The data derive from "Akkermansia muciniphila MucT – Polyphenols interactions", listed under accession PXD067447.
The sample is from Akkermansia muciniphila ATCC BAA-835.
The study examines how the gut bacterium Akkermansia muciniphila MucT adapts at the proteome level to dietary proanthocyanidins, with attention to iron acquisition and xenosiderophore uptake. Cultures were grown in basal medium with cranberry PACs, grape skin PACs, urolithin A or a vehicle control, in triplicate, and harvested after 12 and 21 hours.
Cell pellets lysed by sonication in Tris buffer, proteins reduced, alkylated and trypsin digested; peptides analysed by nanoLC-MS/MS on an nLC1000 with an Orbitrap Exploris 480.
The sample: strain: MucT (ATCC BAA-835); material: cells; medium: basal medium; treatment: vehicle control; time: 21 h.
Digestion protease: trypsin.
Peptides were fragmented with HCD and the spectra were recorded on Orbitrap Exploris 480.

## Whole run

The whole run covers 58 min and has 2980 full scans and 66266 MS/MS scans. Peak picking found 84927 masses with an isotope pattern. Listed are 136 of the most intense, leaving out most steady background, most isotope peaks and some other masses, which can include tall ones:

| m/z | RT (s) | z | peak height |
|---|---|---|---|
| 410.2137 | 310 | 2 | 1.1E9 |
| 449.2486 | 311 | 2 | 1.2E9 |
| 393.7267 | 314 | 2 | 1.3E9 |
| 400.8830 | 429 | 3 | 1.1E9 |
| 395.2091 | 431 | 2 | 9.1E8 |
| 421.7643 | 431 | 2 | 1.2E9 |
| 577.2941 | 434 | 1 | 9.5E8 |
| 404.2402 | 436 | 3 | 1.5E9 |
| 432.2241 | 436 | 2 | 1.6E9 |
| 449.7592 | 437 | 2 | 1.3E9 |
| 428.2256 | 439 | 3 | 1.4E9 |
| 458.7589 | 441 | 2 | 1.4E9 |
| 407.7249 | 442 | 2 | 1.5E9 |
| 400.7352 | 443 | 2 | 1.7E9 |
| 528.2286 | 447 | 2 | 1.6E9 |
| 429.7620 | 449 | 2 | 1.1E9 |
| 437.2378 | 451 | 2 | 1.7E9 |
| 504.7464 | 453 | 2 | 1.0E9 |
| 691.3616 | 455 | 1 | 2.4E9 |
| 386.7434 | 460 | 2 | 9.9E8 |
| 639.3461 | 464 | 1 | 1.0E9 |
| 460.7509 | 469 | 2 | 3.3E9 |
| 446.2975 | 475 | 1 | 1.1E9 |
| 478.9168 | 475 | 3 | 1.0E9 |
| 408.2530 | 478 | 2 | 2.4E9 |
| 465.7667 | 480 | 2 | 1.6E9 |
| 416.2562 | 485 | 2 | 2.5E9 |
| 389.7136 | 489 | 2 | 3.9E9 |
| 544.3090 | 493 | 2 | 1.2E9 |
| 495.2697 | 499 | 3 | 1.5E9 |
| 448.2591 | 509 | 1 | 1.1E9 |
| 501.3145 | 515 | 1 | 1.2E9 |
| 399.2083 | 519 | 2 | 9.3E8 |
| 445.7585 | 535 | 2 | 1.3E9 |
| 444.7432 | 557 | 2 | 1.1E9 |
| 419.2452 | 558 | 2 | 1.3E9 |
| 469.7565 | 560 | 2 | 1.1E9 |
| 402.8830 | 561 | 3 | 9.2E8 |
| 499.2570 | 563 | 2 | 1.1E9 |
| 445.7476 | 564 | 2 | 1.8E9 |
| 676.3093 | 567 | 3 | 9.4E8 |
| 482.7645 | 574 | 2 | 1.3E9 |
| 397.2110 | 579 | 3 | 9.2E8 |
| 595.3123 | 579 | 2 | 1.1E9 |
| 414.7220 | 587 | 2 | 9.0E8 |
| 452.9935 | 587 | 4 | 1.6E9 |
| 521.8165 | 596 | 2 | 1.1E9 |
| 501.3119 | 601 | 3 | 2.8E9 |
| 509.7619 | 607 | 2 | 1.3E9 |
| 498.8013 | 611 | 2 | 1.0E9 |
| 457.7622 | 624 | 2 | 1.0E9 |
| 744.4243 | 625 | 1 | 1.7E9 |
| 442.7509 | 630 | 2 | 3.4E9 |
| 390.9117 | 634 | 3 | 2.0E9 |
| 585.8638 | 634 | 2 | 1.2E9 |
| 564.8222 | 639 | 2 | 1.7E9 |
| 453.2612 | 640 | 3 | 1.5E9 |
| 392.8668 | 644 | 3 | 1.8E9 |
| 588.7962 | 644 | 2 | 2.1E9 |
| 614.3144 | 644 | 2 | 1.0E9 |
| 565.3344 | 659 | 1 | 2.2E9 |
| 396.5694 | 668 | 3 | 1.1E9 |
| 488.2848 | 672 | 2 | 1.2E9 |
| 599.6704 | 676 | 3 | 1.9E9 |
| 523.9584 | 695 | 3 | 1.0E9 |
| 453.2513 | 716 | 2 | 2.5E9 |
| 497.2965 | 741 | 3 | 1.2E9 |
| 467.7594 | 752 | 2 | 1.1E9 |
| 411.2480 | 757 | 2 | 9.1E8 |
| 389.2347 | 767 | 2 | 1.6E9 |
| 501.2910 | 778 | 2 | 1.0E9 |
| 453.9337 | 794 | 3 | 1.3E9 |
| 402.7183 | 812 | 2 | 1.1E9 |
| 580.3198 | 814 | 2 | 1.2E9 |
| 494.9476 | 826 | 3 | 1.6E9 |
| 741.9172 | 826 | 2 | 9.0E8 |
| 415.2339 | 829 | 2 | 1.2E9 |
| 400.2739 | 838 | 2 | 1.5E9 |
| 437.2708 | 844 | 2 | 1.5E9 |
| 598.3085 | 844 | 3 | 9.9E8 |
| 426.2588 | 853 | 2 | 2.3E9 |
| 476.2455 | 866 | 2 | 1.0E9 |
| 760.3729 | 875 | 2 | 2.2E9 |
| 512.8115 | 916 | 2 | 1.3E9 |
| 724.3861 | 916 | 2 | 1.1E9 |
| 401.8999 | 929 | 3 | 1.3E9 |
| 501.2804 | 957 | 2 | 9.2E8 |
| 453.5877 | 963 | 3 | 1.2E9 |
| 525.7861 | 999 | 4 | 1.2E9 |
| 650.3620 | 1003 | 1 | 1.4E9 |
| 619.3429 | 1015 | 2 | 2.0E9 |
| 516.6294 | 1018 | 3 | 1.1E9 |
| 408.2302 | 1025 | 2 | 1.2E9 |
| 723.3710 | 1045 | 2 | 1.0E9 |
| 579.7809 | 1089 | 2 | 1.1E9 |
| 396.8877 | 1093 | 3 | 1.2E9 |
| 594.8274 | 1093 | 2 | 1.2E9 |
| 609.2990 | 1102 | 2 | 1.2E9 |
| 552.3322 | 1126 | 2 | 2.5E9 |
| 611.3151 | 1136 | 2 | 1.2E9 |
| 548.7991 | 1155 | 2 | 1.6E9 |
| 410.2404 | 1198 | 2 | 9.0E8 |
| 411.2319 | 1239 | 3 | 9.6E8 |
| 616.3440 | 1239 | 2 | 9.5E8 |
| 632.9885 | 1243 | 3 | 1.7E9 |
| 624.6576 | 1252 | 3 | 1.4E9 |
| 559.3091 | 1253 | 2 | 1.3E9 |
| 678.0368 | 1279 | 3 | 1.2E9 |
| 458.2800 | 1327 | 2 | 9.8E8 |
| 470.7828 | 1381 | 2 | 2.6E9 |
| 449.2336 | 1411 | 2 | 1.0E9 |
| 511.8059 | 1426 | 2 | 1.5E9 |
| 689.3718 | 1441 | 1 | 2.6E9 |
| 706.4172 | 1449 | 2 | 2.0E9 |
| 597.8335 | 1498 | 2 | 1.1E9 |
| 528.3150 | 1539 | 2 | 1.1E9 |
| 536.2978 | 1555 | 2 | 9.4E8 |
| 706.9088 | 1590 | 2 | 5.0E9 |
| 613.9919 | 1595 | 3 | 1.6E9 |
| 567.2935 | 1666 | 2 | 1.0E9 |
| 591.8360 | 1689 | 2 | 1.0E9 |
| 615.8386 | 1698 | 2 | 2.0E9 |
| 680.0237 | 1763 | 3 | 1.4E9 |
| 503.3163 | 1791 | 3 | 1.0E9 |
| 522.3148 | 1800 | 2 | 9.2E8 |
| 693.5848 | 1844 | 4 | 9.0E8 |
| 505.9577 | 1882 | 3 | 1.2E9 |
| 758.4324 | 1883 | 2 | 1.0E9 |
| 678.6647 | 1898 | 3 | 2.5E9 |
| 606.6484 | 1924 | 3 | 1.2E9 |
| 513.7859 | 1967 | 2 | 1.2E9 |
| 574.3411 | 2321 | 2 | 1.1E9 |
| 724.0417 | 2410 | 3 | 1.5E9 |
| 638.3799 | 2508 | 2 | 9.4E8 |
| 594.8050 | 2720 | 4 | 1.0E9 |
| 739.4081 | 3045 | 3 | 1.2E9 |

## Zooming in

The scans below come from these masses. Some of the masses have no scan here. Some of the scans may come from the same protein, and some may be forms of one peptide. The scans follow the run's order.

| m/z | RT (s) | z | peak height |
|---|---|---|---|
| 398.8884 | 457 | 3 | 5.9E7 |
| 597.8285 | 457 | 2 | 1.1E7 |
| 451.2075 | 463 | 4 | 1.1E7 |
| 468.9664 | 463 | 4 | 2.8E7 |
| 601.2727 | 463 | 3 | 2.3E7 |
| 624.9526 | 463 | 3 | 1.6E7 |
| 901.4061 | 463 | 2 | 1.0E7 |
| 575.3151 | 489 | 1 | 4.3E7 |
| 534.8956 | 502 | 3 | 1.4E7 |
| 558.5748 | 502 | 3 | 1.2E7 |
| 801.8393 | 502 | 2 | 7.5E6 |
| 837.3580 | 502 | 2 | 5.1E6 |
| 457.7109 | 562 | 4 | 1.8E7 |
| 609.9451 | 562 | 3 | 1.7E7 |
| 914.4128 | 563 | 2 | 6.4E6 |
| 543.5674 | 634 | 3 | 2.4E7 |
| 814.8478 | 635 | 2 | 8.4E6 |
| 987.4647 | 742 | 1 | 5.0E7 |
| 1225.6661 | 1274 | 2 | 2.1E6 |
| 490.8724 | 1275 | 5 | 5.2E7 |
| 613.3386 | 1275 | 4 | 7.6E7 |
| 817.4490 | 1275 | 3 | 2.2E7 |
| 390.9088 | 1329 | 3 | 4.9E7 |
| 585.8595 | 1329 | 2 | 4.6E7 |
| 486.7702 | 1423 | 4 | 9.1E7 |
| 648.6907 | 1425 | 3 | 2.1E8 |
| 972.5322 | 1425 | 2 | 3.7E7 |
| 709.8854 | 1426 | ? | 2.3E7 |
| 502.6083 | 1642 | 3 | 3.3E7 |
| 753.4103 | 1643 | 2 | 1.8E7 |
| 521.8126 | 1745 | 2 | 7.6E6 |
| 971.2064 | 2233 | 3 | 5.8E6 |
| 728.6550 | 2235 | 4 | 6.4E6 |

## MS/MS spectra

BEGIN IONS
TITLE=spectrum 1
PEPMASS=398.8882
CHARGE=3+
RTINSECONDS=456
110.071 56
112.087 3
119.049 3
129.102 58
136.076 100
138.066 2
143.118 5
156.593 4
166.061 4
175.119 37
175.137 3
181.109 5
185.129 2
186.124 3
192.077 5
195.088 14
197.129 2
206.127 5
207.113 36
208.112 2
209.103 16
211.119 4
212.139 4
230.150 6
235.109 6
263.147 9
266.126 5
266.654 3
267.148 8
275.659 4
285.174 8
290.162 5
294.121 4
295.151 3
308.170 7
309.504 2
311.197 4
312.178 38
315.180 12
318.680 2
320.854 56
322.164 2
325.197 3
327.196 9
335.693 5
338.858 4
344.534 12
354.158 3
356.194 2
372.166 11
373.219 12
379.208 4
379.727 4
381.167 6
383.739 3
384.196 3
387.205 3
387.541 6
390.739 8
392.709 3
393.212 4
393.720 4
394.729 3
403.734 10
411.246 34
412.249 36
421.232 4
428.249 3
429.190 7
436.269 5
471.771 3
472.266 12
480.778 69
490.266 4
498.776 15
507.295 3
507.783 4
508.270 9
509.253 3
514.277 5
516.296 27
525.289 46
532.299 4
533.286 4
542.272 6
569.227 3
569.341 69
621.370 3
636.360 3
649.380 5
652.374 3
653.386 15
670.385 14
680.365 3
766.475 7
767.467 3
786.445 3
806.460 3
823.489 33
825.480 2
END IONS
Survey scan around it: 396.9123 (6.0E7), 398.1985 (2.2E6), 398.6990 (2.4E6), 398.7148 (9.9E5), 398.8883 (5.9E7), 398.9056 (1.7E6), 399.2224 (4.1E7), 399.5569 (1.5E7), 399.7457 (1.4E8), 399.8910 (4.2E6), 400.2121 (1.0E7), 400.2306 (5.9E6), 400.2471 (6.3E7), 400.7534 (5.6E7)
Annotated peaks:
110.071  immonium H
112.087  immonium R-NH3
136.076  immonium Y
156.593  y2^2+
175.119  y1
181.109  internal AH-CO
195.088  internal HG
206.127  y3^2+
207.113  a2
209.103  internal AH
235.109  b2
263.147  y4^2+
266.126  internal AHG
295.151  y2-NH3
308.170  internal HGL
312.178  y2
318.680  y5-NH3^2+
320.854  y8^3+
327.196  y5^2+
344.534  y9^3+
354.158  b3-H2O
372.166  b3
379.208  internal AHGL
383.739  y6^2+
384.196  b7-NH3^2+
392.709  b7^2+
393.212  parent-NH3^3+
403.734  y7-NH3^2+
411.246  y3
412.249  y7^2+
429.190  b4
436.269  internal HGLK
472.266  y8-NH3^2+
480.778  y8^2+
507.783  y9-NH3^2+
514.277  a5
516.296  y9^2+
525.289  y4
542.272  b5
636.360  y5-NH3
653.386  y5
766.475  y6
806.460  y7-NH3
823.489  y7
Likeliest peptide: YAHGLKNVHR (confidence 0.99)
Source protein: N-acetylglucosamine-6-phosphate deacetylase (Amuc_0948, B2UQP5)

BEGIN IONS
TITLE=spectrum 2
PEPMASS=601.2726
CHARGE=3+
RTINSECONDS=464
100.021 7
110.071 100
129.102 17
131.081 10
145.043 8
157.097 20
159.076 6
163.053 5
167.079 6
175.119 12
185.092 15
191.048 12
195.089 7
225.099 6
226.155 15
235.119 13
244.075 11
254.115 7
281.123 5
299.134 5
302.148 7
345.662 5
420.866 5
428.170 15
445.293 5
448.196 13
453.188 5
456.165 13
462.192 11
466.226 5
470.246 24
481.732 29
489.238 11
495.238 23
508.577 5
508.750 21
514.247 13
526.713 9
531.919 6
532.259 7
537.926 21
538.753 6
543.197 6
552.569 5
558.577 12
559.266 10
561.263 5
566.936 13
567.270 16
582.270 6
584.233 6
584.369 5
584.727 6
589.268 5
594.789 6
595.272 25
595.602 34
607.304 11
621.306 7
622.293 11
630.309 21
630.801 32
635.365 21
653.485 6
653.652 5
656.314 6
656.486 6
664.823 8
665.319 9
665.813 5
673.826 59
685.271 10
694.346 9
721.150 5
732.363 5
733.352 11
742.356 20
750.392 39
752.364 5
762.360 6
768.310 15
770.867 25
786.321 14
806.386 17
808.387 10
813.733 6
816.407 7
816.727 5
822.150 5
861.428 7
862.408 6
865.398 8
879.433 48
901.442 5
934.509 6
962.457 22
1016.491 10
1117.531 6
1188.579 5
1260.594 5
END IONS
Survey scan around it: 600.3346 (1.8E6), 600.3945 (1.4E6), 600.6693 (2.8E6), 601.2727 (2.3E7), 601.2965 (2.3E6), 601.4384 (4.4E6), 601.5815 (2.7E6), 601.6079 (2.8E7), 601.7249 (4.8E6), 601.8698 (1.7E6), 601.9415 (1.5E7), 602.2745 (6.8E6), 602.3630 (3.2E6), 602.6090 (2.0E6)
Annotated peaks:
110.071  immonium H
129.102  y1-H2O
131.081  internal SA-CO
159.076  internal SA
163.053  a2
191.048  b2
195.089  internal GH
225.099  internal HS
244.075  b3-H2O
428.170  a5
453.188  b10-H2O^2+
456.165  b5
462.192  b10^2+
508.750  y8^2+
514.247  y14^3+
526.713  b11^2+
537.926  y15^3+
543.197  b6
559.266  y9^2+
566.936  y16^3+
567.270  y16^3+ 13C
584.233  b12^2+
594.789  y10^2+
595.272  parent-H2O^3+
595.602  parent-NH3^3+
621.306  y11-H2O^2+
630.309  y11^2+
635.365  y5
664.823  y12-H2O^2+
665.319  y12-NH3^2+
673.826  y12^2+
685.271  b8
733.352  y6-NH3
742.356  y13^2+
750.392  y6
762.360  y14-NH3^2+
768.310  b9-H2O
770.867  y14^2+
786.321  b9
806.386  y15^2+
861.428  y7-H2O
862.408  y7-NH3
879.433  y7
1016.491  y8
1117.531  y9
1188.579  y10
Likeliest peptide: CSAGHSAATHEDFNRAK (confidence 0.99)
Source protein: N-acetylglucosamine-6-phosphate deacetylase (Amuc_0948, B2UQP5)

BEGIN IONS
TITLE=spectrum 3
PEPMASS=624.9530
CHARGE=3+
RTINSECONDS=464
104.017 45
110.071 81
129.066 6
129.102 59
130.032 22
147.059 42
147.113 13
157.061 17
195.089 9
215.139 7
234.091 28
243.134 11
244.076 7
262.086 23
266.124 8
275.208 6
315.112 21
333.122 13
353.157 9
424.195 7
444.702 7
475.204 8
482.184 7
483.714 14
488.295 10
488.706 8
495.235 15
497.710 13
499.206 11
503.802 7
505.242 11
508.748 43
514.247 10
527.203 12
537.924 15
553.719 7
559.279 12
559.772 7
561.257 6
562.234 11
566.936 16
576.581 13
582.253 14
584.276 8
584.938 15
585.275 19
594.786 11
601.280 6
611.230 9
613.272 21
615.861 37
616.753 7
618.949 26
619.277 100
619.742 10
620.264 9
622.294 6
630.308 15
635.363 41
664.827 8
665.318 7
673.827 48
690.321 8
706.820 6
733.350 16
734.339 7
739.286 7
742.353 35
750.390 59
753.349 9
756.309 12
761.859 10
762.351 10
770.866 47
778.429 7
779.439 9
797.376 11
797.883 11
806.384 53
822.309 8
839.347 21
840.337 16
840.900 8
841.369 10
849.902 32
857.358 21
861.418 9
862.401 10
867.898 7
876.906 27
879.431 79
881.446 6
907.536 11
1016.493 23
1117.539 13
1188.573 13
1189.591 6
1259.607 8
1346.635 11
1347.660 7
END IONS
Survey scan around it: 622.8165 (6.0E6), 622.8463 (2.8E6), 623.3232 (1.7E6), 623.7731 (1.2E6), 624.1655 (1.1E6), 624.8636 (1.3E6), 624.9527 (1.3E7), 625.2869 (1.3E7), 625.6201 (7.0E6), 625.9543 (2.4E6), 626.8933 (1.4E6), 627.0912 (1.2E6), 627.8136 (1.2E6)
Compared with scan 2, the neutral mass is about 71.04 Da heavier. Shared peaks include that scan's y11^2+, y12^2+, y13^2+, y14^2+, y14^3+, y15^2+, y15^3+ and y16^3+. Shifted by that mass, divided by the ion's charge: that scan's b2 to 262.086, b5 to 527.203, b8 to 756.309, b9 to 857.358, b10^2+ to 497.710.
Annotated peaks:
110.071  immonium H
129.066  internal AG
129.102  y1-H2O
147.059  a1
147.113  y1
195.089  internal GH
234.091  a2
244.076  b2-H2O
262.086  b2
266.124  internal AGH
315.112  b3-H2O
333.122  b3
353.157  internal SAGH
488.295  y4
488.706  b10-H2O^2+
497.710  b10^2+
499.206  a5
508.748  y8^2+
514.247  y14^3+
527.203  b5
537.924  y15^3+
559.279  y9^2+
562.234  b11^2+
566.936  y16^3+
594.786  y10^2+
618.949  parent-H2O^3+
619.277  parent-NH3^3+
619.742  b12^2+
630.308  y11^2+
635.363  y5
664.827  y12-H2O^2+
665.318  y12-NH3^2+
673.827  y12^2+
742.353  y13^2+
750.390  y6
756.309  b8
761.859  y14-H2O^2+
762.351  y14-NH3^2+
770.866  y14^2+
797.376  y15-H2O^2+
797.883  y15-H2O^2+ 13C
806.384  y15^2+
839.347  b9-H2O
840.900  y16-H2O^2+
849.902  y16^2+
857.358  b9
861.418  y7-H2O
862.401  y7-NH3
879.431  y7
1016.493  y8
1117.539  y9
1188.573  y10
1259.607  y11
1346.635  y12
Likeliest peptide: C(+71.04)SAGHSAATHEDFNRAK (confidence 0.90)
Source protein: N-acetylglucosamine-6-phosphate deacetylase (Amuc_0948, B2UQP5)

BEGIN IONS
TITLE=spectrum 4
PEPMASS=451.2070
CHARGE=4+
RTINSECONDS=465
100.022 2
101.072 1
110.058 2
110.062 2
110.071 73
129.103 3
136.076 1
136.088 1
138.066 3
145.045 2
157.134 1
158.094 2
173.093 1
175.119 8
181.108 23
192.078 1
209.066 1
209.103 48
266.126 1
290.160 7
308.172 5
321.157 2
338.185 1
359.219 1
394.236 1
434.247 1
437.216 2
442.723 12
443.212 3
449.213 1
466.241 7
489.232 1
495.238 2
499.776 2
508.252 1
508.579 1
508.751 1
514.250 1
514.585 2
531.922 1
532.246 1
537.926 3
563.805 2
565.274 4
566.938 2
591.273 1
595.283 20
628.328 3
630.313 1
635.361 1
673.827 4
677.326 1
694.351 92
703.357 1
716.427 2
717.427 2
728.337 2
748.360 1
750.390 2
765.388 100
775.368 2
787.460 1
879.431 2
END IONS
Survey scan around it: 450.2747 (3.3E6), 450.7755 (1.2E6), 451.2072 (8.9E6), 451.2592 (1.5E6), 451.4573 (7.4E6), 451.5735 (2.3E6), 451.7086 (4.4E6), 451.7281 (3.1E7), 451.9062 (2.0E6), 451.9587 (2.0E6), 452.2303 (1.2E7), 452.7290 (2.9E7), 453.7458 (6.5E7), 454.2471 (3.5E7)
Same neutral mass as scan 2, at another charge and at about the same time. Shared peaks include that scan's y6, y7, y8^2+, y11^2+, y12^2+, y14^3+, y15^3+ and y16^3+.
Annotated peaks:
110.071  immonium H
129.103  y1-H2O
495.238  y13^3+
508.751  y8^2+
514.250  y14^3+
514.585  y14^3+ 13C
537.926  y15^3+
566.938  y16^3+
630.313  y11^2+
635.361  y5
673.827  y12^2+
750.390  y6
879.431  y7
Likeliest peptide: CSAGHSAATHEDFNRAK (confidence 0.99)
Source protein: N-acetylglucosamine-6-phosphate deacetylase (Amuc_0948, B2UQP5)
Probable second peptide in the scan: HAVEQYR [z=2] - y1 175.119, b2 209.103, b3 308.172, y2 338.185, b4 437.216, y3 466.241, b5 565.274, y4 595.283, y5 694.351, b6 728.337, y6 765.388

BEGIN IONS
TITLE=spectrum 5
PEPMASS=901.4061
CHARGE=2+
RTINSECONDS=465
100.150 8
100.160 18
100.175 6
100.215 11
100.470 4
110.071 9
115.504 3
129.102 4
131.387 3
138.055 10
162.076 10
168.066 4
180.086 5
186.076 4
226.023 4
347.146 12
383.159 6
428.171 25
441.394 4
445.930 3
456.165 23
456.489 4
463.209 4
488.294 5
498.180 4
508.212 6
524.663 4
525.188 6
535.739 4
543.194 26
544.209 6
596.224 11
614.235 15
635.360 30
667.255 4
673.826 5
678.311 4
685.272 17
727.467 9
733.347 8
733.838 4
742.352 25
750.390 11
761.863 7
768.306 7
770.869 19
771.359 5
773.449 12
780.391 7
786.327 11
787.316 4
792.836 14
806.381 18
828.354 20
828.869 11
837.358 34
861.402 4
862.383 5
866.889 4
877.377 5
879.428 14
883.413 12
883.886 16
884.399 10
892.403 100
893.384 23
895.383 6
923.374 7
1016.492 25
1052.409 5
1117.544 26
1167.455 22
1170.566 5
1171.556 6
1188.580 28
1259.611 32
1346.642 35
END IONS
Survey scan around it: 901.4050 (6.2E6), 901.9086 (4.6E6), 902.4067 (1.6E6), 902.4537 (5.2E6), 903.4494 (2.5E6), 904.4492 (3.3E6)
Same neutral mass as scan 4, at another charge and at about the same time. Recurring here: that scan's y5, y6, y7 and y12^2+.
Annotated peaks:
110.071  immonium H
129.102  y1-H2O
428.171  a5
456.165  b5
488.294  y4
525.188  b6-H2O
543.194  b6
596.224  b7-H2O
614.235  b7
635.360  y5
667.255  b8-H2O
673.826  y12^2+
685.272  b8
733.347  y13-H2O^2+
733.838  y13-NH3^2+
742.352  y13^2+
750.390  y6
761.863  y14-H2O^2+
768.306  b9-H2O
770.869  y14^2+
786.327  b9
792.836  b15^2+
806.381  y15^2+
828.354  b16^2+
879.428  y7
892.403  parent-H2O^2+
895.383  a10
923.374  b10
1016.492  y8
1052.409  b11
1117.544  y9
1167.455  b12
1170.566  y10-H2O
1171.556  y10-NH3
1188.580  y10
1259.611  y11
1346.642  y12
Likeliest peptide: CSAGHSAATHEDFNRAK (confidence 0.99)
Source protein: N-acetylglucosamine-6-phosphate deacetylase (Amuc_0948, B2UQP5)

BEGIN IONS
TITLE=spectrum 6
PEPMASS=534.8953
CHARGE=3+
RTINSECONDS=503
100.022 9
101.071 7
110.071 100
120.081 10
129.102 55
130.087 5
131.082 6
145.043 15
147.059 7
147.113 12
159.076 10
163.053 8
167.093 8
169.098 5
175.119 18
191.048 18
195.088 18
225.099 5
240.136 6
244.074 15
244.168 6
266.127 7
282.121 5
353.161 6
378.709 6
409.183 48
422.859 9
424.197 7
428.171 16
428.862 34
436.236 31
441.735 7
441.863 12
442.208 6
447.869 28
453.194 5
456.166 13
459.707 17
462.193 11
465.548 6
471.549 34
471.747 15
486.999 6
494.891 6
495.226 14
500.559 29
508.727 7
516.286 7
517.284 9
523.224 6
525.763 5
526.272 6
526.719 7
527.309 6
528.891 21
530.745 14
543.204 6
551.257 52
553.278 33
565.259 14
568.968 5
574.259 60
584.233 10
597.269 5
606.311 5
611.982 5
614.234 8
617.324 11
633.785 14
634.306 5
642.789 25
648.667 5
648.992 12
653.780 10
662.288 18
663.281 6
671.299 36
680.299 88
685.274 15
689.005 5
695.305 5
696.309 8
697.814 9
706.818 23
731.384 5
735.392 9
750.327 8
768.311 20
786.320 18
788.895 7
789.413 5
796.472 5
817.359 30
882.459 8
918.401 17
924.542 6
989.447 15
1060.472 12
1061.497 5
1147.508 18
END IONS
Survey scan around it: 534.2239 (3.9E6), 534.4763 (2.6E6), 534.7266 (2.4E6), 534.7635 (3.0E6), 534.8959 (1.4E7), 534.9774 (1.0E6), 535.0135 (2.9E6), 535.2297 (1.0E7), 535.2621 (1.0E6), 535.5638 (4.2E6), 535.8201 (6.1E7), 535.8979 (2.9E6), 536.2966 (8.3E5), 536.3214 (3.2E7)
Compared with scan 2, the neutral mass is about 199.13 Da lighter. Recurring here: scan 2's b2, b5, b6, b8, b9, b10^2+, b11^2+ and b12^2+. Shifted by that mass, divided by the ion's charge: that scan's y5 to 436.236 (y3 here), y6 to 551.257 (y4 here), y7 to 680.299 (y5 here), y8 to 817.359 (y6 here), y8^2+ to 409.183 (y6^2+ here).
Annotated peaks:
110.071  immonium H
120.081  immonium F
131.082  internal SA-CO
159.076  internal SA
163.053  a2
167.093  internal GH-CO
175.119  y1
191.048  b2
195.088  internal GH
225.099  internal HS
244.074  b3-H2O
266.127  internal AGH
282.121  internal GHS
409.183  y6^2+
428.171  a5
436.236  y3
447.869  y12^3+
456.166  b5
459.707  y7^2+
462.193  b10^2+
471.549  y13^3+
495.226  y8^2+
500.559  y14^3+
526.719  b11^2+
528.891  parent-H2O^3+
530.745  y9^2+
543.204  b6
551.257  y4
565.259  y10-H2O^2+
574.259  y10^2+
584.233  b12^2+
614.234  b7
633.785  y11-H2O^2+
642.789  y11^2+
662.288  y5-H2O
663.281  y5-NH3
671.299  y12^2+
680.299  y5
685.274  b8
697.814  y13-H2O^2+
706.818  y13^2+
750.327  y14^2+
768.311  b9-H2O
786.320  b9
817.359  y6
918.401  y7
989.447  y8
1060.472  y9
1147.508  y10
Likeliest peptide: CSAGHSAATHEDFNR (confidence 0.99)
Source protein: N-acetylglucosamine-6-phosphate deacetylase (Amuc_0948, B2UQP5)

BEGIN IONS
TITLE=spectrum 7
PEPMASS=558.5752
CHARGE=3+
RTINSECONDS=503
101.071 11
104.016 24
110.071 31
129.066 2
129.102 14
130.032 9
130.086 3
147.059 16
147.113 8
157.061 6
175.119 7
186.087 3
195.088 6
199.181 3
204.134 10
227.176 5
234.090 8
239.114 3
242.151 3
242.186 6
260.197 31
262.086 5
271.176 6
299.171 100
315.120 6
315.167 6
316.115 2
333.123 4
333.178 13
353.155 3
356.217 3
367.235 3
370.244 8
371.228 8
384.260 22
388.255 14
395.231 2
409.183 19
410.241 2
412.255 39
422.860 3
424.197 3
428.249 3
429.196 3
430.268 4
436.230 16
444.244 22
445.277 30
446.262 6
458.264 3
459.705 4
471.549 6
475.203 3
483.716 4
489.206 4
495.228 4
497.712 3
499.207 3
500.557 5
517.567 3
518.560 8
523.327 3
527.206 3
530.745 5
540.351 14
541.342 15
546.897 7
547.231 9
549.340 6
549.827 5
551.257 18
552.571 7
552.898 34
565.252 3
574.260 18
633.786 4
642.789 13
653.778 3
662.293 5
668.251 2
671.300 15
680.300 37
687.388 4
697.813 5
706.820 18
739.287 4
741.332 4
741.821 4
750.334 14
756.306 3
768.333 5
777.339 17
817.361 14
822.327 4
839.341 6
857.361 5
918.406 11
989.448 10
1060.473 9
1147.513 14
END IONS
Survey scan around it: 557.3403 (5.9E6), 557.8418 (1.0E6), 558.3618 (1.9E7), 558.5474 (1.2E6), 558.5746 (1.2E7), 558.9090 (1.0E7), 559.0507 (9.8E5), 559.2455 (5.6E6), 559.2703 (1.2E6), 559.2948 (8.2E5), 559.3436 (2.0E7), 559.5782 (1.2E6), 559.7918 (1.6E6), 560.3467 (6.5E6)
Relative to scan 6, this peptide measures about 71.04 Da heavier. Recurring here: that scan's y10, y10^2+, y11^2+, y12^2+, y13^2+, y13^3+, y14^2+ and y14^3+. Shifted by that mass, divided by the ion's charge: that scan's b2 to 262.086, b5 to 527.206, b8 to 756.306, b9 to 857.361, b10^2+ to 497.712.
Annotated peaks:
110.071  immonium H
147.059  a1
175.119  y1
234.090  a2
262.086  b2
333.123  b3
353.155  internal SAGH
409.183  y6^2+
436.230  y3
459.705  y7^2+
471.549  y13^3+
495.228  y8^2+
497.712  b10^2+
499.207  a5
500.557  y14^3+
527.206  b5
530.745  y9^2+
551.257  y4
552.571  parent-H2O^3+
552.898  parent-NH3^3+
565.252  y10-H2O^2+
574.260  y10^2+
633.786  y11-H2O^2+
642.789  y11^2+
662.293  y5-H2O
671.300  y12^2+
680.300  y5
697.813  y13-H2O^2+
706.820  y13^2+
741.332  y14-H2O^2+
741.821  y14-NH3^2+
750.334  y14^2+
756.306  b8
817.361  y6
839.341  b9-H2O
857.361  b9
918.406  y7
989.448  y8
1060.473  y9
1147.513  y10
Likeliest peptide: C(+71.04)SAGHSAATHEDFNR (confidence 0.90)
Source protein: N-acetylglucosamine-6-phosphate deacetylase (Amuc_0948, B2UQP5)

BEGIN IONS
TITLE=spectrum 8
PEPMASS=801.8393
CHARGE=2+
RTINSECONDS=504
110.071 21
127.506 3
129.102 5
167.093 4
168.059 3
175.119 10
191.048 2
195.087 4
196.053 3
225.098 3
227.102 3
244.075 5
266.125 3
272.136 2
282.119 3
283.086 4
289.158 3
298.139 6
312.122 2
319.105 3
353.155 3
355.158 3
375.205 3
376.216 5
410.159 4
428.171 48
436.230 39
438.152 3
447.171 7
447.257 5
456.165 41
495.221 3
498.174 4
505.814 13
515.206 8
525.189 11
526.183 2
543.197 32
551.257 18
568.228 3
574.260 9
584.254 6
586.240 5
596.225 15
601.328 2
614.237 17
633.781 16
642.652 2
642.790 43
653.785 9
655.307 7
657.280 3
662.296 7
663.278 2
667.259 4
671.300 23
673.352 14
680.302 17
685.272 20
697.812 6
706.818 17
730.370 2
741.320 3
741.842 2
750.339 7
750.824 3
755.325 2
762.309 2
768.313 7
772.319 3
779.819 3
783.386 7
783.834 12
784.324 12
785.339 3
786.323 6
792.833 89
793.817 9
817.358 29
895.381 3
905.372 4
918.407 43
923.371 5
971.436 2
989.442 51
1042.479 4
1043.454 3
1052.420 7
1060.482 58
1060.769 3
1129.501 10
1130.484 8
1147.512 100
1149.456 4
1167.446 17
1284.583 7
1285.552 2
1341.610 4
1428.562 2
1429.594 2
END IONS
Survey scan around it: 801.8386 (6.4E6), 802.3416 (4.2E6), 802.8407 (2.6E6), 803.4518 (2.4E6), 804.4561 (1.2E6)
Same neutral mass as scan 6, in a different charge state and at about the same time. Shared peaks include scan 6's y8^2+, y9, y10, y10^2+, y11^2+, y12^2+, y13^2+ and y14^2+.
Annotated peaks:
110.071  immonium H
167.093  internal GH-CO
175.119  y1
191.048  b2
195.087  internal GH
225.098  internal HS
244.075  b3-H2O
266.125  internal AGH
272.136  y2-NH3
282.119  internal GHS
289.158  y2
319.105  b4
353.155  internal SAGH
428.171  a5
436.230  y3
438.152  b5-H2O
456.165  b5
495.221  y8^2+
515.206  a6
525.189  b6-H2O
543.197  b6
551.257  y4
574.260  y10^2+
586.240  a7
596.225  b7-H2O
614.237  b7
633.781  y11-H2O^2+
642.790  y11^2+
657.280  a8
662.296  y5-H2O
663.278  y5-NH3
667.259  b8-H2O
671.300  y12^2+
680.302  y5
685.272  b8
697.812  y13-H2O^2+
706.818  y13^2+
750.339  y14^2+
768.313  b9-H2O
786.323  b9
792.833  parent-H2O^2+
817.358  y6
895.381  a10
905.372  b10-H2O
918.407  y7
923.371  b10
971.436  y8-H2O
989.442  y8
1042.479  y9-H2O
1043.454  y9-NH3
1052.420  b11
1060.482  y9
1129.501  y10-H2O
1130.484  y10-NH3
1147.512  y10
1167.446  b12
1284.583  y11
1428.562  b14
Likeliest peptide: CSAGHSAATHEDFNR (confidence 0.99)
Source protein: N-acetylglucosamine-6-phosphate deacetylase (Amuc_0948, B2UQP5)

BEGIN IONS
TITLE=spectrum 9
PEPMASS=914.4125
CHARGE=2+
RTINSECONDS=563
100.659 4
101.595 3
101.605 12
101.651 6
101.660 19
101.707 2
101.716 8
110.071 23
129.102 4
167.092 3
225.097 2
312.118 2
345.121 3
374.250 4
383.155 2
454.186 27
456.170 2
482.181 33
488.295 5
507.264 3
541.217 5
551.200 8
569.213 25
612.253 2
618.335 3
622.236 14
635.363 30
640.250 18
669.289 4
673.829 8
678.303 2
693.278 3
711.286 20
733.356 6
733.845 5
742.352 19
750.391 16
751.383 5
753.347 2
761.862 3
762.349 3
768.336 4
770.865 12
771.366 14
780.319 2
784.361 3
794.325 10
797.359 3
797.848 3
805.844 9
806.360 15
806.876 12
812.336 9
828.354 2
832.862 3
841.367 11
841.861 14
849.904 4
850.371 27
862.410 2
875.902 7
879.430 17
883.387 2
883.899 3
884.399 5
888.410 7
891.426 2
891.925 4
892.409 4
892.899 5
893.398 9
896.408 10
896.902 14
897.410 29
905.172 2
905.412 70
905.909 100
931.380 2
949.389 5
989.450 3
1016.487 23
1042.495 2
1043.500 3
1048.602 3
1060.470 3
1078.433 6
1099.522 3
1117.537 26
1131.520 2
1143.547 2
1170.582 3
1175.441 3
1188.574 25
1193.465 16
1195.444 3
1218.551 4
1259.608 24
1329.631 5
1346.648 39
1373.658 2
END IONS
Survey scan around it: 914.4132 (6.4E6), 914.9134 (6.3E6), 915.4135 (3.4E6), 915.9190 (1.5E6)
Against scan 4, the neutral mass is about 26.01 Da heavier. Shared peaks include scan 4's y5, y6, y7 and y12^2+.
Annotated peaks:
110.071  immonium H
129.102  y1-H2O
225.097  internal HS
345.121  b4
374.250  y3
454.186  a5
482.181  b5
488.295  y4
541.217  a6
551.200  b6-H2O
569.213  b6
612.253  a7
618.335  y5-NH3
622.236  b7-H2O
635.363  y5
640.250  b7
673.829  y12^2+
693.278  b8-H2O
711.286  b8
733.356  y6-NH3
733.845  y13-NH3^2+
742.352  y13^2+
750.391  y6
761.862  y14-H2O^2+
762.349  y14-NH3^2+
770.865  y14^2+
771.366  y14^2+ 13C
794.325  b9-H2O
805.844  b15^2+
812.336  b9
841.367  b16^2+
841.861  b16^2+ 13C
849.904  y16^2+
862.410  y7-NH3
879.430  y7
905.412  parent-H2O^2+
905.909  parent-NH3^2+
931.380  b10-H2O
949.389  b10
1016.487  y8
1078.433  b11
1099.522  y9-H2O
1117.537  y9
1175.441  b12-H2O
1188.574  y10
1193.465  b12
1259.608  y11
1329.631  y12-NH3
1346.648  y12
Likeliest peptide: (+26.02)-CSAGHSAATHEDFNRAK (confidence 0.90)
Source protein: N-acetylglucosamine-6-phosphate deacetylase (Amuc_0948, B2UQP5)

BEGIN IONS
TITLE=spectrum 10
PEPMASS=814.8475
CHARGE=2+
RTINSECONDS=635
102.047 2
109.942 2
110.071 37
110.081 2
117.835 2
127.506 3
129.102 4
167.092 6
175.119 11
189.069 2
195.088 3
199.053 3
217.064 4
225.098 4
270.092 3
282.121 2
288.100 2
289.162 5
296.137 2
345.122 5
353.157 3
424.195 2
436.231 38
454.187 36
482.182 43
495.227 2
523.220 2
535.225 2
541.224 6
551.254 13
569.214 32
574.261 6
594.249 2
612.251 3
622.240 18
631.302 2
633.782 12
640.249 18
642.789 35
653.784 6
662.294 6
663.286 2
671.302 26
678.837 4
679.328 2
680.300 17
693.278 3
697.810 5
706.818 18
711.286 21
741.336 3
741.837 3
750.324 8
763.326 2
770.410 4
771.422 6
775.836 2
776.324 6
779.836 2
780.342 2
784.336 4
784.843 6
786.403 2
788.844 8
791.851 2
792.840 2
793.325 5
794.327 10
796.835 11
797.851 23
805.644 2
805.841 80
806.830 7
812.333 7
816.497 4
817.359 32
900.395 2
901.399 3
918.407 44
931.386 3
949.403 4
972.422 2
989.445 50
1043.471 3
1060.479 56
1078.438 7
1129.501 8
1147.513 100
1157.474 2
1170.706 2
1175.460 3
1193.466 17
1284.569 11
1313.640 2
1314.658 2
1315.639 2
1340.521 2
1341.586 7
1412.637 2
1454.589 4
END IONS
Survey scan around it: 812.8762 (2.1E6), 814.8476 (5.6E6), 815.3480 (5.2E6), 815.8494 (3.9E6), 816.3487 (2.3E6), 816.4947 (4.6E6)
Relative to scan 6, this peptide measures about 26.02 Da heavier. The peaks in common include that scan's y8, y8^2+, y9, y10, y10^2+, y11^2+, y12^2+ and y13^2+. Moved by the same mass: that scan's b2 to 217.064, b5 to 482.182, b6 to 569.214, b7 to 640.249, b8 to 711.286.
Annotated peaks:
110.071  immonium H
167.092  internal GH-CO
175.119  y1
189.069  a2
195.088  internal GH
199.053  b2-H2O
217.064  b2
225.098  internal HS
270.092  b3-H2O
282.121  internal GHS
288.100  b3
289.162  y2
296.137  internal HSA
345.122  b4
353.157  internal SAGH
436.231  y3
454.187  a5
482.182  b5
495.227  y8^2+
551.254  y4
569.214  b6
574.261  y10^2+
612.251  a7
622.240  b7-H2O
633.782  y11-H2O^2+
640.249  b7
642.789  y11^2+
662.294  y5-H2O
671.302  y12^2+
680.300  y5
693.278  b8-H2O
697.810  y13-H2O^2+
706.818  y13^2+
711.286  b8
741.336  y14-H2O^2+
741.837  y14-H2O^2+ 13C
784.336  a9
794.327  b9-H2O
805.841  parent-H2O^2+
812.333  b9
817.359  y6
900.395  y7-H2O
918.407  y7
931.386  b10-H2O
949.403  b10
972.422  y8-NH3
989.445  y8
1060.479  y9
1078.438  b11
1129.501  y10-H2O
1147.513  y10
1175.460  b12-H2O
1193.466  b12
1284.569  y11
1340.521  b13
1341.586  y12
1412.637  y13
1454.589  b14
Likeliest peptide: (+26.02)-CSAGHSAATHEDFNR (confidence 0.90)
Source protein: N-acetylglucosamine-6-phosphate deacetylase (Amuc_0948, B2UQP5)

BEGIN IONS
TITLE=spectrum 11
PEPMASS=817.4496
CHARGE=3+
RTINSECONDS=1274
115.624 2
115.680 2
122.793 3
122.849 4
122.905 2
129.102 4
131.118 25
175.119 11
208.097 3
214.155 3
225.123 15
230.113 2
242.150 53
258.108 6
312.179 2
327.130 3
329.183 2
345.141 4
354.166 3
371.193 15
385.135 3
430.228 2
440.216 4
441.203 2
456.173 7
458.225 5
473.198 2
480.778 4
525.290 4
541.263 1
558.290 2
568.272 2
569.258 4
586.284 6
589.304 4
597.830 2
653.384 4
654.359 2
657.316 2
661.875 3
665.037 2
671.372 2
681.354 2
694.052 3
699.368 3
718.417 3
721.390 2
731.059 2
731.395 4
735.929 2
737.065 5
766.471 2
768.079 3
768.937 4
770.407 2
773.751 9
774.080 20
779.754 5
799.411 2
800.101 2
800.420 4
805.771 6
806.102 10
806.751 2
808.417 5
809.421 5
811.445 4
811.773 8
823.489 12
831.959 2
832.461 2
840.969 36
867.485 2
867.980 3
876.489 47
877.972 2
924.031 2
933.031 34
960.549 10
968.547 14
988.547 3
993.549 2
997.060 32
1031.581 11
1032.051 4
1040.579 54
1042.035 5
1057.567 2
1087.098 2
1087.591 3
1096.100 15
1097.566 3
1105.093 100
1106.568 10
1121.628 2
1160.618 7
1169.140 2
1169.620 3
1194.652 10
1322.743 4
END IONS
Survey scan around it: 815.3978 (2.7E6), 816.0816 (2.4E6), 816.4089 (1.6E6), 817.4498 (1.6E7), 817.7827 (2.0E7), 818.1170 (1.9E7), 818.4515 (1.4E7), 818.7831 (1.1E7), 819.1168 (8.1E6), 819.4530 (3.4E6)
Relative to scan 1, this peptide measures about 1255.68 Da heavier. The peaks in common include that scan's y1, y2, y4, y5, y6, y7 and y8^2+.
Annotated peaks:
175.119  y1
214.155  a2
225.123  b2-NH3
230.113  internal QE-CO
242.150  b2
258.108  internal QE
312.179  y2
327.130  internal QES-H2O
329.183  internal SGAL
345.141  internal QES
354.166  b3-NH3
371.193  b3
430.228  a4
440.216  b4-H2O
441.203  b4-NH3
458.225  b4
480.778  y8^2+
525.290  y4
558.290  a6
568.272  b6-H2O
569.258  b6-NH3
586.284  b6
597.830  y10^2+
653.384  y5
661.875  y11^2+
671.372  a7
681.354  b7-H2O
694.052  y20^3+
699.368  b7
718.417  y12^2+
737.065  y21^3+
766.471  y6
768.937  y13^2+
770.407  b8
779.754  y22^3+
809.421  b9-H2O
811.445  parent-H2O^3+
811.773  parent-NH3^3+
823.489  y7
831.959  y15-H2O^2+
832.461  y15-NH3^2+
840.969  y15^2+
867.485  y16-H2O^2+
867.980  y16-NH3^2+
876.489  y16^2+
924.031  y17-H2O^2+
933.031  y17^2+
960.549  y8
968.547  y18^2+
988.547  y19-NH3^2+
997.060  y19^2+
1031.581  y9
1040.579  y20^2+
1096.100  y21-H2O^2+
1105.093  y21^2+
1160.618  y22-NH3^2+
1194.652  y10
1322.743  y11
Likeliest peptide: LQESGALAGSTLKYAHGLKNVHR (confidence 0.99)
Source protein: N-acetylglucosamine-6-phosphate deacetylase (Amuc_0948, B2UQP5)

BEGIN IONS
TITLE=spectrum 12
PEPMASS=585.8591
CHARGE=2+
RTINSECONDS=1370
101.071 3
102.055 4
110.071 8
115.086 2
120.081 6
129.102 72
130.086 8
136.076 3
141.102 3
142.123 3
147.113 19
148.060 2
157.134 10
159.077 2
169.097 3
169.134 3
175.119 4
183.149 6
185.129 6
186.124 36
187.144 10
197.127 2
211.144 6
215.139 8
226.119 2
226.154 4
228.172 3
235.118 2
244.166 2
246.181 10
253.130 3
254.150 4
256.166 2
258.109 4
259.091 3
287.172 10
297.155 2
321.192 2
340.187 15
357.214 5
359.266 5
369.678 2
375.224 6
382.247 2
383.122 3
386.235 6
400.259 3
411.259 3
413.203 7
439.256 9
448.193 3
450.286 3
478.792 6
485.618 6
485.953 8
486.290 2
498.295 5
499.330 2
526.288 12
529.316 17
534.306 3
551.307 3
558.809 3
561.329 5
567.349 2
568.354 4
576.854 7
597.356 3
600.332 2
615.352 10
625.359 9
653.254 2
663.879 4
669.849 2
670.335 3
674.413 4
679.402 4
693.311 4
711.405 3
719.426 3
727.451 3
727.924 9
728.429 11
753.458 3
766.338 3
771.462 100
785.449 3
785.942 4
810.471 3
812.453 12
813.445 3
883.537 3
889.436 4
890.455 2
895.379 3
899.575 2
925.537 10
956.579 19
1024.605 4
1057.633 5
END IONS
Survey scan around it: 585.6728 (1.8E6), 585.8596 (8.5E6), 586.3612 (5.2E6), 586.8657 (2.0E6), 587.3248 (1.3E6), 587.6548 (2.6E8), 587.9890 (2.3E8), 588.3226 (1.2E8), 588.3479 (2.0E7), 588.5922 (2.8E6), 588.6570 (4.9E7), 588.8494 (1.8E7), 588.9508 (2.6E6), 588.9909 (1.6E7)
Annotated peaks:
129.102  y1-H2O
130.086  y1-NH3
147.113  y1
187.144  a2
197.127  b2-H2O
215.139  b2
228.172  y2-H2O
244.166  a3
246.181  y2
254.150  b3-H2O
287.172  internal TGK
359.266  y3
382.247  b4-H2O
386.235  y7^2+
400.259  b4
413.203  internal PLSD
450.286  y8^2+
478.792  y9^2+
526.288  internal PLSDL
529.316  y10^2+
561.329  y5
576.854  parent-H2O^2+
625.359  internal PLSDLV
674.413  y6
753.458  y7-H2O
771.462  y7
812.453  b8
925.537  b9
956.579  y9
1024.605  b10
1057.633  y10
Likeliest peptide: LTGKPLSDLVK (confidence 0.99)
Source protein: N-acetylglucosamine-6-phosphate deacetylase (Amuc_0948, B2UQP5)

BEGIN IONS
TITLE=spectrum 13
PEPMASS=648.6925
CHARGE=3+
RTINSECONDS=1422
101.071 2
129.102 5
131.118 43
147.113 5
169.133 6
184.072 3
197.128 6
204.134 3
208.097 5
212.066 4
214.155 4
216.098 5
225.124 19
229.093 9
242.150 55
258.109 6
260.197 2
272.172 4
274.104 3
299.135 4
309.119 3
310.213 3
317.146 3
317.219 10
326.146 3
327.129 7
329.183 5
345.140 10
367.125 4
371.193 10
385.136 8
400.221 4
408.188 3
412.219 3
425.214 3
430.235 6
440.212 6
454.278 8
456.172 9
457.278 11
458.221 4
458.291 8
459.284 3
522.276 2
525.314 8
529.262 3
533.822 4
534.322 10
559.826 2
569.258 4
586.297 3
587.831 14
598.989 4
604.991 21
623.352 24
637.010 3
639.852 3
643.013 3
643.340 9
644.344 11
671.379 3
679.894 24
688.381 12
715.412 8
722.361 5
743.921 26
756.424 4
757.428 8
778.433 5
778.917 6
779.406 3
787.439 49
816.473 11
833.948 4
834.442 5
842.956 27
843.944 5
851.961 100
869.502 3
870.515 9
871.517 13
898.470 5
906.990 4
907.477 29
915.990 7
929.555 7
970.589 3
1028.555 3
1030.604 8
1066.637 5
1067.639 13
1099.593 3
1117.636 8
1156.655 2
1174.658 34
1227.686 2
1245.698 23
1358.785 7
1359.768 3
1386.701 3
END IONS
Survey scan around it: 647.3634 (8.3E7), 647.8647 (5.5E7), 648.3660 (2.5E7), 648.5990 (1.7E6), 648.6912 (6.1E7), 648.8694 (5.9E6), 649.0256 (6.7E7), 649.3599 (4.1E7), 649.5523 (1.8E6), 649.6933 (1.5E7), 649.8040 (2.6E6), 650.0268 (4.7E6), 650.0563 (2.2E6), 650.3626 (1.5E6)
Against scan 11, this peptide measures about 506.27 Da lighter. The peaks in common include scan 11's b2, b3 and b4. Shifted by that mass: scan 11's y5 to 147.113 (y1 here), y6 to 260.197 (y2 here), y7 to 317.219 (y3 here), y8 to 454.278 (y4 here), y9 to 525.314 (y5 here).
Annotated peaks:
101.071  immonium Q
129.102  y1-H2O
147.113  y1
214.155  a2
216.098  internal SGA
225.124  b2-NH3
242.150  b2
258.109  internal QE
260.197  y2
274.104  internal ESG
317.146  internal AGST
317.219  y3
327.129  internal QES-H2O
329.183  internal SGAL
345.140  internal QES
371.193  b3
440.212  b4-H2O
454.278  y4
458.221  b4
525.314  y5
569.258  b6-NH3
587.831  y11^2+
623.352  y12^2+
643.013  parent-NH3^3+
671.379  y13-NH3^2+
679.894  y13^2+
688.381  y6
715.412  y14^2+
743.921  y15^2+
778.433  y16-H2O^2+
787.439  y16^2+
816.473  y7
842.956  y17-H2O^2+
851.961  y17^2+
906.990  y18-H2O^2+
907.477  y18-NH3^2+
915.990  y18^2+
929.555  y8
1030.604  y9
1117.636  y10
1156.655  y11-H2O
1174.658  y11
1227.686  y12-H2O
1245.698  y12
1358.785  y13
Likeliest peptide: LQESGALAGSTLKYAHGLK (confidence 0.99)
Source protein: N-acetylglucosamine-6-phosphate deacetylase (Amuc_0948, B2UQP5)
Probable second peptide in the scan: NNPVLIGEPGVGK [z=2] - y2 204.134, b2 229.093, b3 326.146, b4 425.214, y5 457.278, y7 643.340, y8 756.424

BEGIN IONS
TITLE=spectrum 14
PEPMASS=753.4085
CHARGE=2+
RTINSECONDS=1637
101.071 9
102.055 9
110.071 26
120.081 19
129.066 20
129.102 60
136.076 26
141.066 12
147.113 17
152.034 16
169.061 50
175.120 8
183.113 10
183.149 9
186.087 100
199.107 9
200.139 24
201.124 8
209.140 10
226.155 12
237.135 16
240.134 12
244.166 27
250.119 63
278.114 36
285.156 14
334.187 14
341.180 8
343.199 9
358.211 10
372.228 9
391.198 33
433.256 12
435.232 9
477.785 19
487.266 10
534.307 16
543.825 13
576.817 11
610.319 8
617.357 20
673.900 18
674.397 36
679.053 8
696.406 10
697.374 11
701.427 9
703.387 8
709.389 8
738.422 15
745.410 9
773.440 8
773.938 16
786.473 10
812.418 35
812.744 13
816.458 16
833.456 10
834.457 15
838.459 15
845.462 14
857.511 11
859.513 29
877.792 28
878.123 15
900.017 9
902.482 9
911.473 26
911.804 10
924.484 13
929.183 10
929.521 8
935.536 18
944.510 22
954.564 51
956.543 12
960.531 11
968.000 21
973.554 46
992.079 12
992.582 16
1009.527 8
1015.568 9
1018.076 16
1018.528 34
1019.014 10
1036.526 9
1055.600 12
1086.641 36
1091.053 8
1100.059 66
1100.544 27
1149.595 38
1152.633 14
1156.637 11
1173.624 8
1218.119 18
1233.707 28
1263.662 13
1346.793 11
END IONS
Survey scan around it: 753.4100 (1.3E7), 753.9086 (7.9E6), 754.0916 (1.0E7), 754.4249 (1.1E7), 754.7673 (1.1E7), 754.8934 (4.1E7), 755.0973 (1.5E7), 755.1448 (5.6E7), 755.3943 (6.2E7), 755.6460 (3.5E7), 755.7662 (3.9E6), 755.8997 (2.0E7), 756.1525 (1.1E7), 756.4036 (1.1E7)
Annotated peaks:
102.055  immonium E
110.071  immonium H
120.081  immonium F
129.102  y1-H2O
147.113  y1
199.107  b2
226.155  y2-H2O
244.166  y2
341.180  y3-NH3
358.211  y3
Likeliest peptide: TPGVHLEGPFINPK (confidence 0.90)
Source protein: N-acetylglucosamine-6-phosphate deacetylase (Amuc_0948, B2UQP5)
Probable second peptide in the scan: NYLAGKLTDKTTPAEALQVVK [z=3] - b2 278.114, b3 391.198, y7 786.473, y8 857.511, y9 954.564

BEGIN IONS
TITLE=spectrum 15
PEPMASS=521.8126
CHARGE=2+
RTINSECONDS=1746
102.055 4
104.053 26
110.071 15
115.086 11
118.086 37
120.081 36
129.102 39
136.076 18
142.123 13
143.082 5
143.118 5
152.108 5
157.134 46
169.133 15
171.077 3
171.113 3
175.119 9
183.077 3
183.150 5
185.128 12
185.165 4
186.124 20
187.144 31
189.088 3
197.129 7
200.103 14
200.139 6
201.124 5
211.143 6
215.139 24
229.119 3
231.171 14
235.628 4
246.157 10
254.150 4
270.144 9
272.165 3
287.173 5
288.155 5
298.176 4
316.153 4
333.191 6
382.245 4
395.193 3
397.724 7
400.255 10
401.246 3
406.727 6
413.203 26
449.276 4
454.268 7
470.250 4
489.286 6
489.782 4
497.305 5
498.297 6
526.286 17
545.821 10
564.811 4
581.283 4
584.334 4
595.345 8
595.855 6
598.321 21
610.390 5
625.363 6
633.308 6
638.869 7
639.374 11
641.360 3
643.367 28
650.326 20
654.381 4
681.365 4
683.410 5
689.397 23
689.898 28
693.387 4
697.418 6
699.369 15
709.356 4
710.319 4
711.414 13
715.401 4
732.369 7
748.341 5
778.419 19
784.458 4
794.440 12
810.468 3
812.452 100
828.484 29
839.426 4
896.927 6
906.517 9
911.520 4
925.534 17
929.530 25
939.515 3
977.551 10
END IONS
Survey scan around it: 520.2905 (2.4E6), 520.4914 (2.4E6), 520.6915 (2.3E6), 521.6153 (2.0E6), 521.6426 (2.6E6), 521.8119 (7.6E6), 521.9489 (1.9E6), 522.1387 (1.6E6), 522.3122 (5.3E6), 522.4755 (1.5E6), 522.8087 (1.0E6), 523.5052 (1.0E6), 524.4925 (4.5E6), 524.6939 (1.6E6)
Compared with scan 12, the neutral mass is about 128.09 Da lighter. Shared peaks include that scan's b2, b4, b8 and b9. Moved by the same mass: that scan's y2 to 118.086 (y1 here), y3 to 231.171 (y2 here), y7 to 643.367 (y6 here), y9 to 828.484 (y8 here), y10 to 929.530 (y9 here).
Annotated peaks:
118.086  y1
187.144  a2
197.129  b2-H2O
215.139  b2
231.171  y2
254.150  b3-H2O
287.173  internal TGK
298.176  internal PLS
316.153  internal LSD
382.245  b4-H2O
397.724  b8-H2O^2+
400.255  b4
406.727  b8^2+
413.203  internal PLSD
454.268  b9-H2O^2+
497.305  b5
526.286  internal PLSDL
610.390  b6
625.363  y6-H2O
643.367  y6
697.418  b7
784.458  a8
794.440  b8-H2O
810.468  y8-H2O
812.452  b8
828.484  y8
911.520  y9-H2O
925.534  b9
929.530  y9
Likeliest peptide: LTGKPLSDLV (confidence 0.99)
Source protein: N-acetylglucosamine-6-phosphate deacetylase (Amuc_0948, B2UQP5)

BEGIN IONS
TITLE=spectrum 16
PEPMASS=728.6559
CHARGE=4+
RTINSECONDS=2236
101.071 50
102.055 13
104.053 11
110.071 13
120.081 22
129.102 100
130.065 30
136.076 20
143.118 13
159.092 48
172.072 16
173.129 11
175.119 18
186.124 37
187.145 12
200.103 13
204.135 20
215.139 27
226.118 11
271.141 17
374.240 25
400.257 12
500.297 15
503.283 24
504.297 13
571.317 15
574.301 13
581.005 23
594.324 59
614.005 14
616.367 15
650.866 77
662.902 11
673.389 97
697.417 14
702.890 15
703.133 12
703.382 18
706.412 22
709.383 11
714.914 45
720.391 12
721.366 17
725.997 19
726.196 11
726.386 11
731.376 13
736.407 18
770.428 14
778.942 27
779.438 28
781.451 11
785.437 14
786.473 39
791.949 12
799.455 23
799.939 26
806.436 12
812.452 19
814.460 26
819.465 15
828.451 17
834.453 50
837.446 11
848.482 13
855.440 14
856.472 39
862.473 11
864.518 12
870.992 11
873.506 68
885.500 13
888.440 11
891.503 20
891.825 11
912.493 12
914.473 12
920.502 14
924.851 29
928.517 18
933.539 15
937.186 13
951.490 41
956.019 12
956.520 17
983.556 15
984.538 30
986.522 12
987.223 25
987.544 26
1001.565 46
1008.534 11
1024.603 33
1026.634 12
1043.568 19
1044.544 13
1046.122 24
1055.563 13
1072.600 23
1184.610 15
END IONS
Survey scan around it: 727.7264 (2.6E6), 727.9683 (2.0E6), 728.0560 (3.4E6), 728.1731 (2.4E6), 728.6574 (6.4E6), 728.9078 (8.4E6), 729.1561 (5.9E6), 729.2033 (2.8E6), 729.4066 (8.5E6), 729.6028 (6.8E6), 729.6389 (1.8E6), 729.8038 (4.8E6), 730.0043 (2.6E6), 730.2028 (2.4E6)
Relative to scan 12, this peptide measures about 1740.89 Da heavier. Recurring here: that scan's b2, b4, b8 and b10.
Annotated peaks:
101.071  immonium Q
102.055  immonium E
129.102  y1-H2O
159.092  immonium W
186.124  y2-H2O
187.145  a2
204.135  y2
215.139  b2
374.240  y4
400.257  b4
503.283  y5
504.297  b10-NH3^2+
571.317  b16^3+
614.005  b17^3+
616.367  y6
662.902  b13^2+
673.389  y7
706.412  b14^2+
709.383  b20^3+
786.473  y8
799.455  b15^2+
812.452  b8
856.472  b16^2+
873.506  y9
920.502  b17^2+
956.019  b18^2+
956.520  b18^2+ 13C
983.556  y10-H2O
984.538  y10-NH3
1001.565  y10
1024.603  b10
1072.600  y11
Likeliest peptide: LTGKPLSDLVKATSWNQAQSLGLEGLGK (confidence 0.99)
Source protein: N-acetylglucosamine-6-phosphate deacetylase (Amuc_0948, B2UQP5)

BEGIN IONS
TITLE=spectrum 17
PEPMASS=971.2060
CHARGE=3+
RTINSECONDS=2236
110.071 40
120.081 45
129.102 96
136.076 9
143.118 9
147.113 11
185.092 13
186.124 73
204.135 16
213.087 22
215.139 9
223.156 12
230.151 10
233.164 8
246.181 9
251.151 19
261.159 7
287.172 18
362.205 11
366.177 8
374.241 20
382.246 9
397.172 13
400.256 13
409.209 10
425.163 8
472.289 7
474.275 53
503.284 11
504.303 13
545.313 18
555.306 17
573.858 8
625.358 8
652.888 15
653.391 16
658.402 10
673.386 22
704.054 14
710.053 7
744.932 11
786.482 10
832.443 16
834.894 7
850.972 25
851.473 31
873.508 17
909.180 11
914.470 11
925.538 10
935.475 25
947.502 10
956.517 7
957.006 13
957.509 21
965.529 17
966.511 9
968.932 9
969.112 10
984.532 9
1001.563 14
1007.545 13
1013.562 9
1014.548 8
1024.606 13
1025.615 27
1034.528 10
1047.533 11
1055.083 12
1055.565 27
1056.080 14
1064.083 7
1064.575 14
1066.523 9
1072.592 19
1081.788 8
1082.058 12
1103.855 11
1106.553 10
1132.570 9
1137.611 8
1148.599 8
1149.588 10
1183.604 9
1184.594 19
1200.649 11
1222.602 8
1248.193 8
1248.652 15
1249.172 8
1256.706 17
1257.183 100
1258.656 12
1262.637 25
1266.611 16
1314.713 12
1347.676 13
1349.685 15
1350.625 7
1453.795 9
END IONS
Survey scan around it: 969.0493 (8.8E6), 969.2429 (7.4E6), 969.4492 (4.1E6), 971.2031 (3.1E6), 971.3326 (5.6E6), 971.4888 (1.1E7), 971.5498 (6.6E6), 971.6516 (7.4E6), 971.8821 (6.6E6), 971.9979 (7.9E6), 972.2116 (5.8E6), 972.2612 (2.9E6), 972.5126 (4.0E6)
Same neutral mass as scan 16, in a different charge state and at about the same time. Recurring here: that scan's y2, y4, y5, y7, y8, y9, y10 and y11.
Annotated peaks:
129.102  y1-H2O
147.113  y1
186.124  y2-H2O
204.135  y2
215.139  b2
374.241  y4
382.246  b4-H2O
400.256  b4
503.284  y5
673.386  y7
786.482  y8
873.508  y9
925.538  b9
947.502  b18-NH3^2+
965.529  parent-NH3^3+
984.532  y10-NH3
1001.563  y10
1024.606  b10
1055.565  y11-NH3
1072.592  y11
1200.649  y12
1314.713  y13
Likeliest peptide: LTGKPLSDLVKATSWNQAQSLGLEGLGK (confidence 0.99)
Source protein: N-acetylglucosamine-6-phosphate deacetylase (Amuc_0948, B2UQP5)

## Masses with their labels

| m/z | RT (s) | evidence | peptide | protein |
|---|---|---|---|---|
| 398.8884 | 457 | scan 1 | YAHGLKNVHR | N-acetylglucosamine-6-phosphate deacetylase (B2UQP5) |
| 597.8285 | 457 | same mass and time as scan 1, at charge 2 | YAHGLKNVHR | N-acetylglucosamine-6-phosphate deacetylase (B2UQP5) |
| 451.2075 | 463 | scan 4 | CSAGHSAATHEDFNRAK | N-acetylglucosamine-6-phosphate deacetylase (B2UQP5) |
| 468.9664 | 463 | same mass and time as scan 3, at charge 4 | C(+71.04)SAGHSAATHEDFNRAK | N-acetylglucosamine-6-phosphate deacetylase (B2UQP5) |
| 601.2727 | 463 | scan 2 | CSAGHSAATHEDFNRAK | N-acetylglucosamine-6-phosphate deacetylase (B2UQP5) |
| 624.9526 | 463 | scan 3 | C(+71.04)SAGHSAATHEDFNRAK | N-acetylglucosamine-6-phosphate deacetylase (B2UQP5) |
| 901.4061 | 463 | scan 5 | CSAGHSAATHEDFNRAK | N-acetylglucosamine-6-phosphate deacetylase (B2UQP5) |
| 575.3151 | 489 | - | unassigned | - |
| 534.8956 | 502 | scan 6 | CSAGHSAATHEDFNR | N-acetylglucosamine-6-phosphate deacetylase (B2UQP5) |
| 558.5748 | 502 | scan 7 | C(+71.04)SAGHSAATHEDFNR | N-acetylglucosamine-6-phosphate deacetylase (B2UQP5) |
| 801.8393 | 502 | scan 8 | CSAGHSAATHEDFNR | N-acetylglucosamine-6-phosphate deacetylase (B2UQP5) |
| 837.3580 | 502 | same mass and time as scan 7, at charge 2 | C(+71.04)SAGHSAATHEDFNR | N-acetylglucosamine-6-phosphate deacetylase (B2UQP5) |
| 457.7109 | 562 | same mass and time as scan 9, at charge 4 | (+26.02)-CSAGHSAATHEDFNRAK | N-acetylglucosamine-6-phosphate deacetylase (B2UQP5) |
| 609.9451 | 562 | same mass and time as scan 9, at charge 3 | (+26.02)-CSAGHSAATHEDFNRAK | N-acetylglucosamine-6-phosphate deacetylase (B2UQP5) |
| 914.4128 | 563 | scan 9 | (+26.02)-CSAGHSAATHEDFNRAK | N-acetylglucosamine-6-phosphate deacetylase (B2UQP5) |
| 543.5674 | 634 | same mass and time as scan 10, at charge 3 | (+26.02)-CSAGHSAATHEDFNR | N-acetylglucosamine-6-phosphate deacetylase (B2UQP5) |
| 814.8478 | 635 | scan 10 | (+26.02)-CSAGHSAATHEDFNR | N-acetylglucosamine-6-phosphate deacetylase (B2UQP5) |
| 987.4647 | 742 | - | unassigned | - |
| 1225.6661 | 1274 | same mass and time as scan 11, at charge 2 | LQESGALAGSTLKYAHGLKNVHR | N-acetylglucosamine-6-phosphate deacetylase (B2UQP5) |
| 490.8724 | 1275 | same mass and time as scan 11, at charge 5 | LQESGALAGSTLKYAHGLKNVHR | N-acetylglucosamine-6-phosphate deacetylase (B2UQP5) |
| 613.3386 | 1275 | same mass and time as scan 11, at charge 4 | LQESGALAGSTLKYAHGLKNVHR | N-acetylglucosamine-6-phosphate deacetylase (B2UQP5) |
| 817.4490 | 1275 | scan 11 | LQESGALAGSTLKYAHGLKNVHR | N-acetylglucosamine-6-phosphate deacetylase (B2UQP5) |
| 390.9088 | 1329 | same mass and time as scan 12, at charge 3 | LTGKPLSDLVK | N-acetylglucosamine-6-phosphate deacetylase (B2UQP5) |
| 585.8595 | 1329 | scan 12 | LTGKPLSDLVK | N-acetylglucosamine-6-phosphate deacetylase (B2UQP5) |
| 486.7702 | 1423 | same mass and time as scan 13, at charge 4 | LQESGALAGSTLKYAHGLK | N-acetylglucosamine-6-phosphate deacetylase (B2UQP5) |
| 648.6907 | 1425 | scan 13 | LQESGALAGSTLKYAHGLK | N-acetylglucosamine-6-phosphate deacetylase (B2UQP5) |
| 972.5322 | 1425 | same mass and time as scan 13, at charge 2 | LQESGALAGSTLKYAHGLK | N-acetylglucosamine-6-phosphate deacetylase (B2UQP5) |
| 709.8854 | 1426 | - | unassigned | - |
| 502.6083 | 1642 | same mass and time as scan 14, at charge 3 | TPGVHLEGPFINPK | N-acetylglucosamine-6-phosphate deacetylase (B2UQP5) |
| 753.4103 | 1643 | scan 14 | TPGVHLEGPFINPK | N-acetylglucosamine-6-phosphate deacetylase (B2UQP5) |
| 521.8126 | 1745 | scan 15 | LTGKPLSDLV | N-acetylglucosamine-6-phosphate deacetylase (B2UQP5) |
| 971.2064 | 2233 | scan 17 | LTGKPLSDLVKATSWNQAQSLGLEGLGK | N-acetylglucosamine-6-phosphate deacetylase (B2UQP5) |
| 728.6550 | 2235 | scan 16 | LTGKPLSDLVKATSWNQAQSLGLEGLGK | N-acetylglucosamine-6-phosphate deacetylase (B2UQP5) |

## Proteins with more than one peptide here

- Scans 1, 2, 3, 4, 5, 6, 7, 8, 9, 10, 11, 12, 13, 14, 15, 16 and 17: 9 peptides of N-acetylglucosamine-6-phosphate deacetylase (Amuc_0948, B2UQP5). These scans cover residues 124-137, 190-206 and 301-351 of its 382 residues.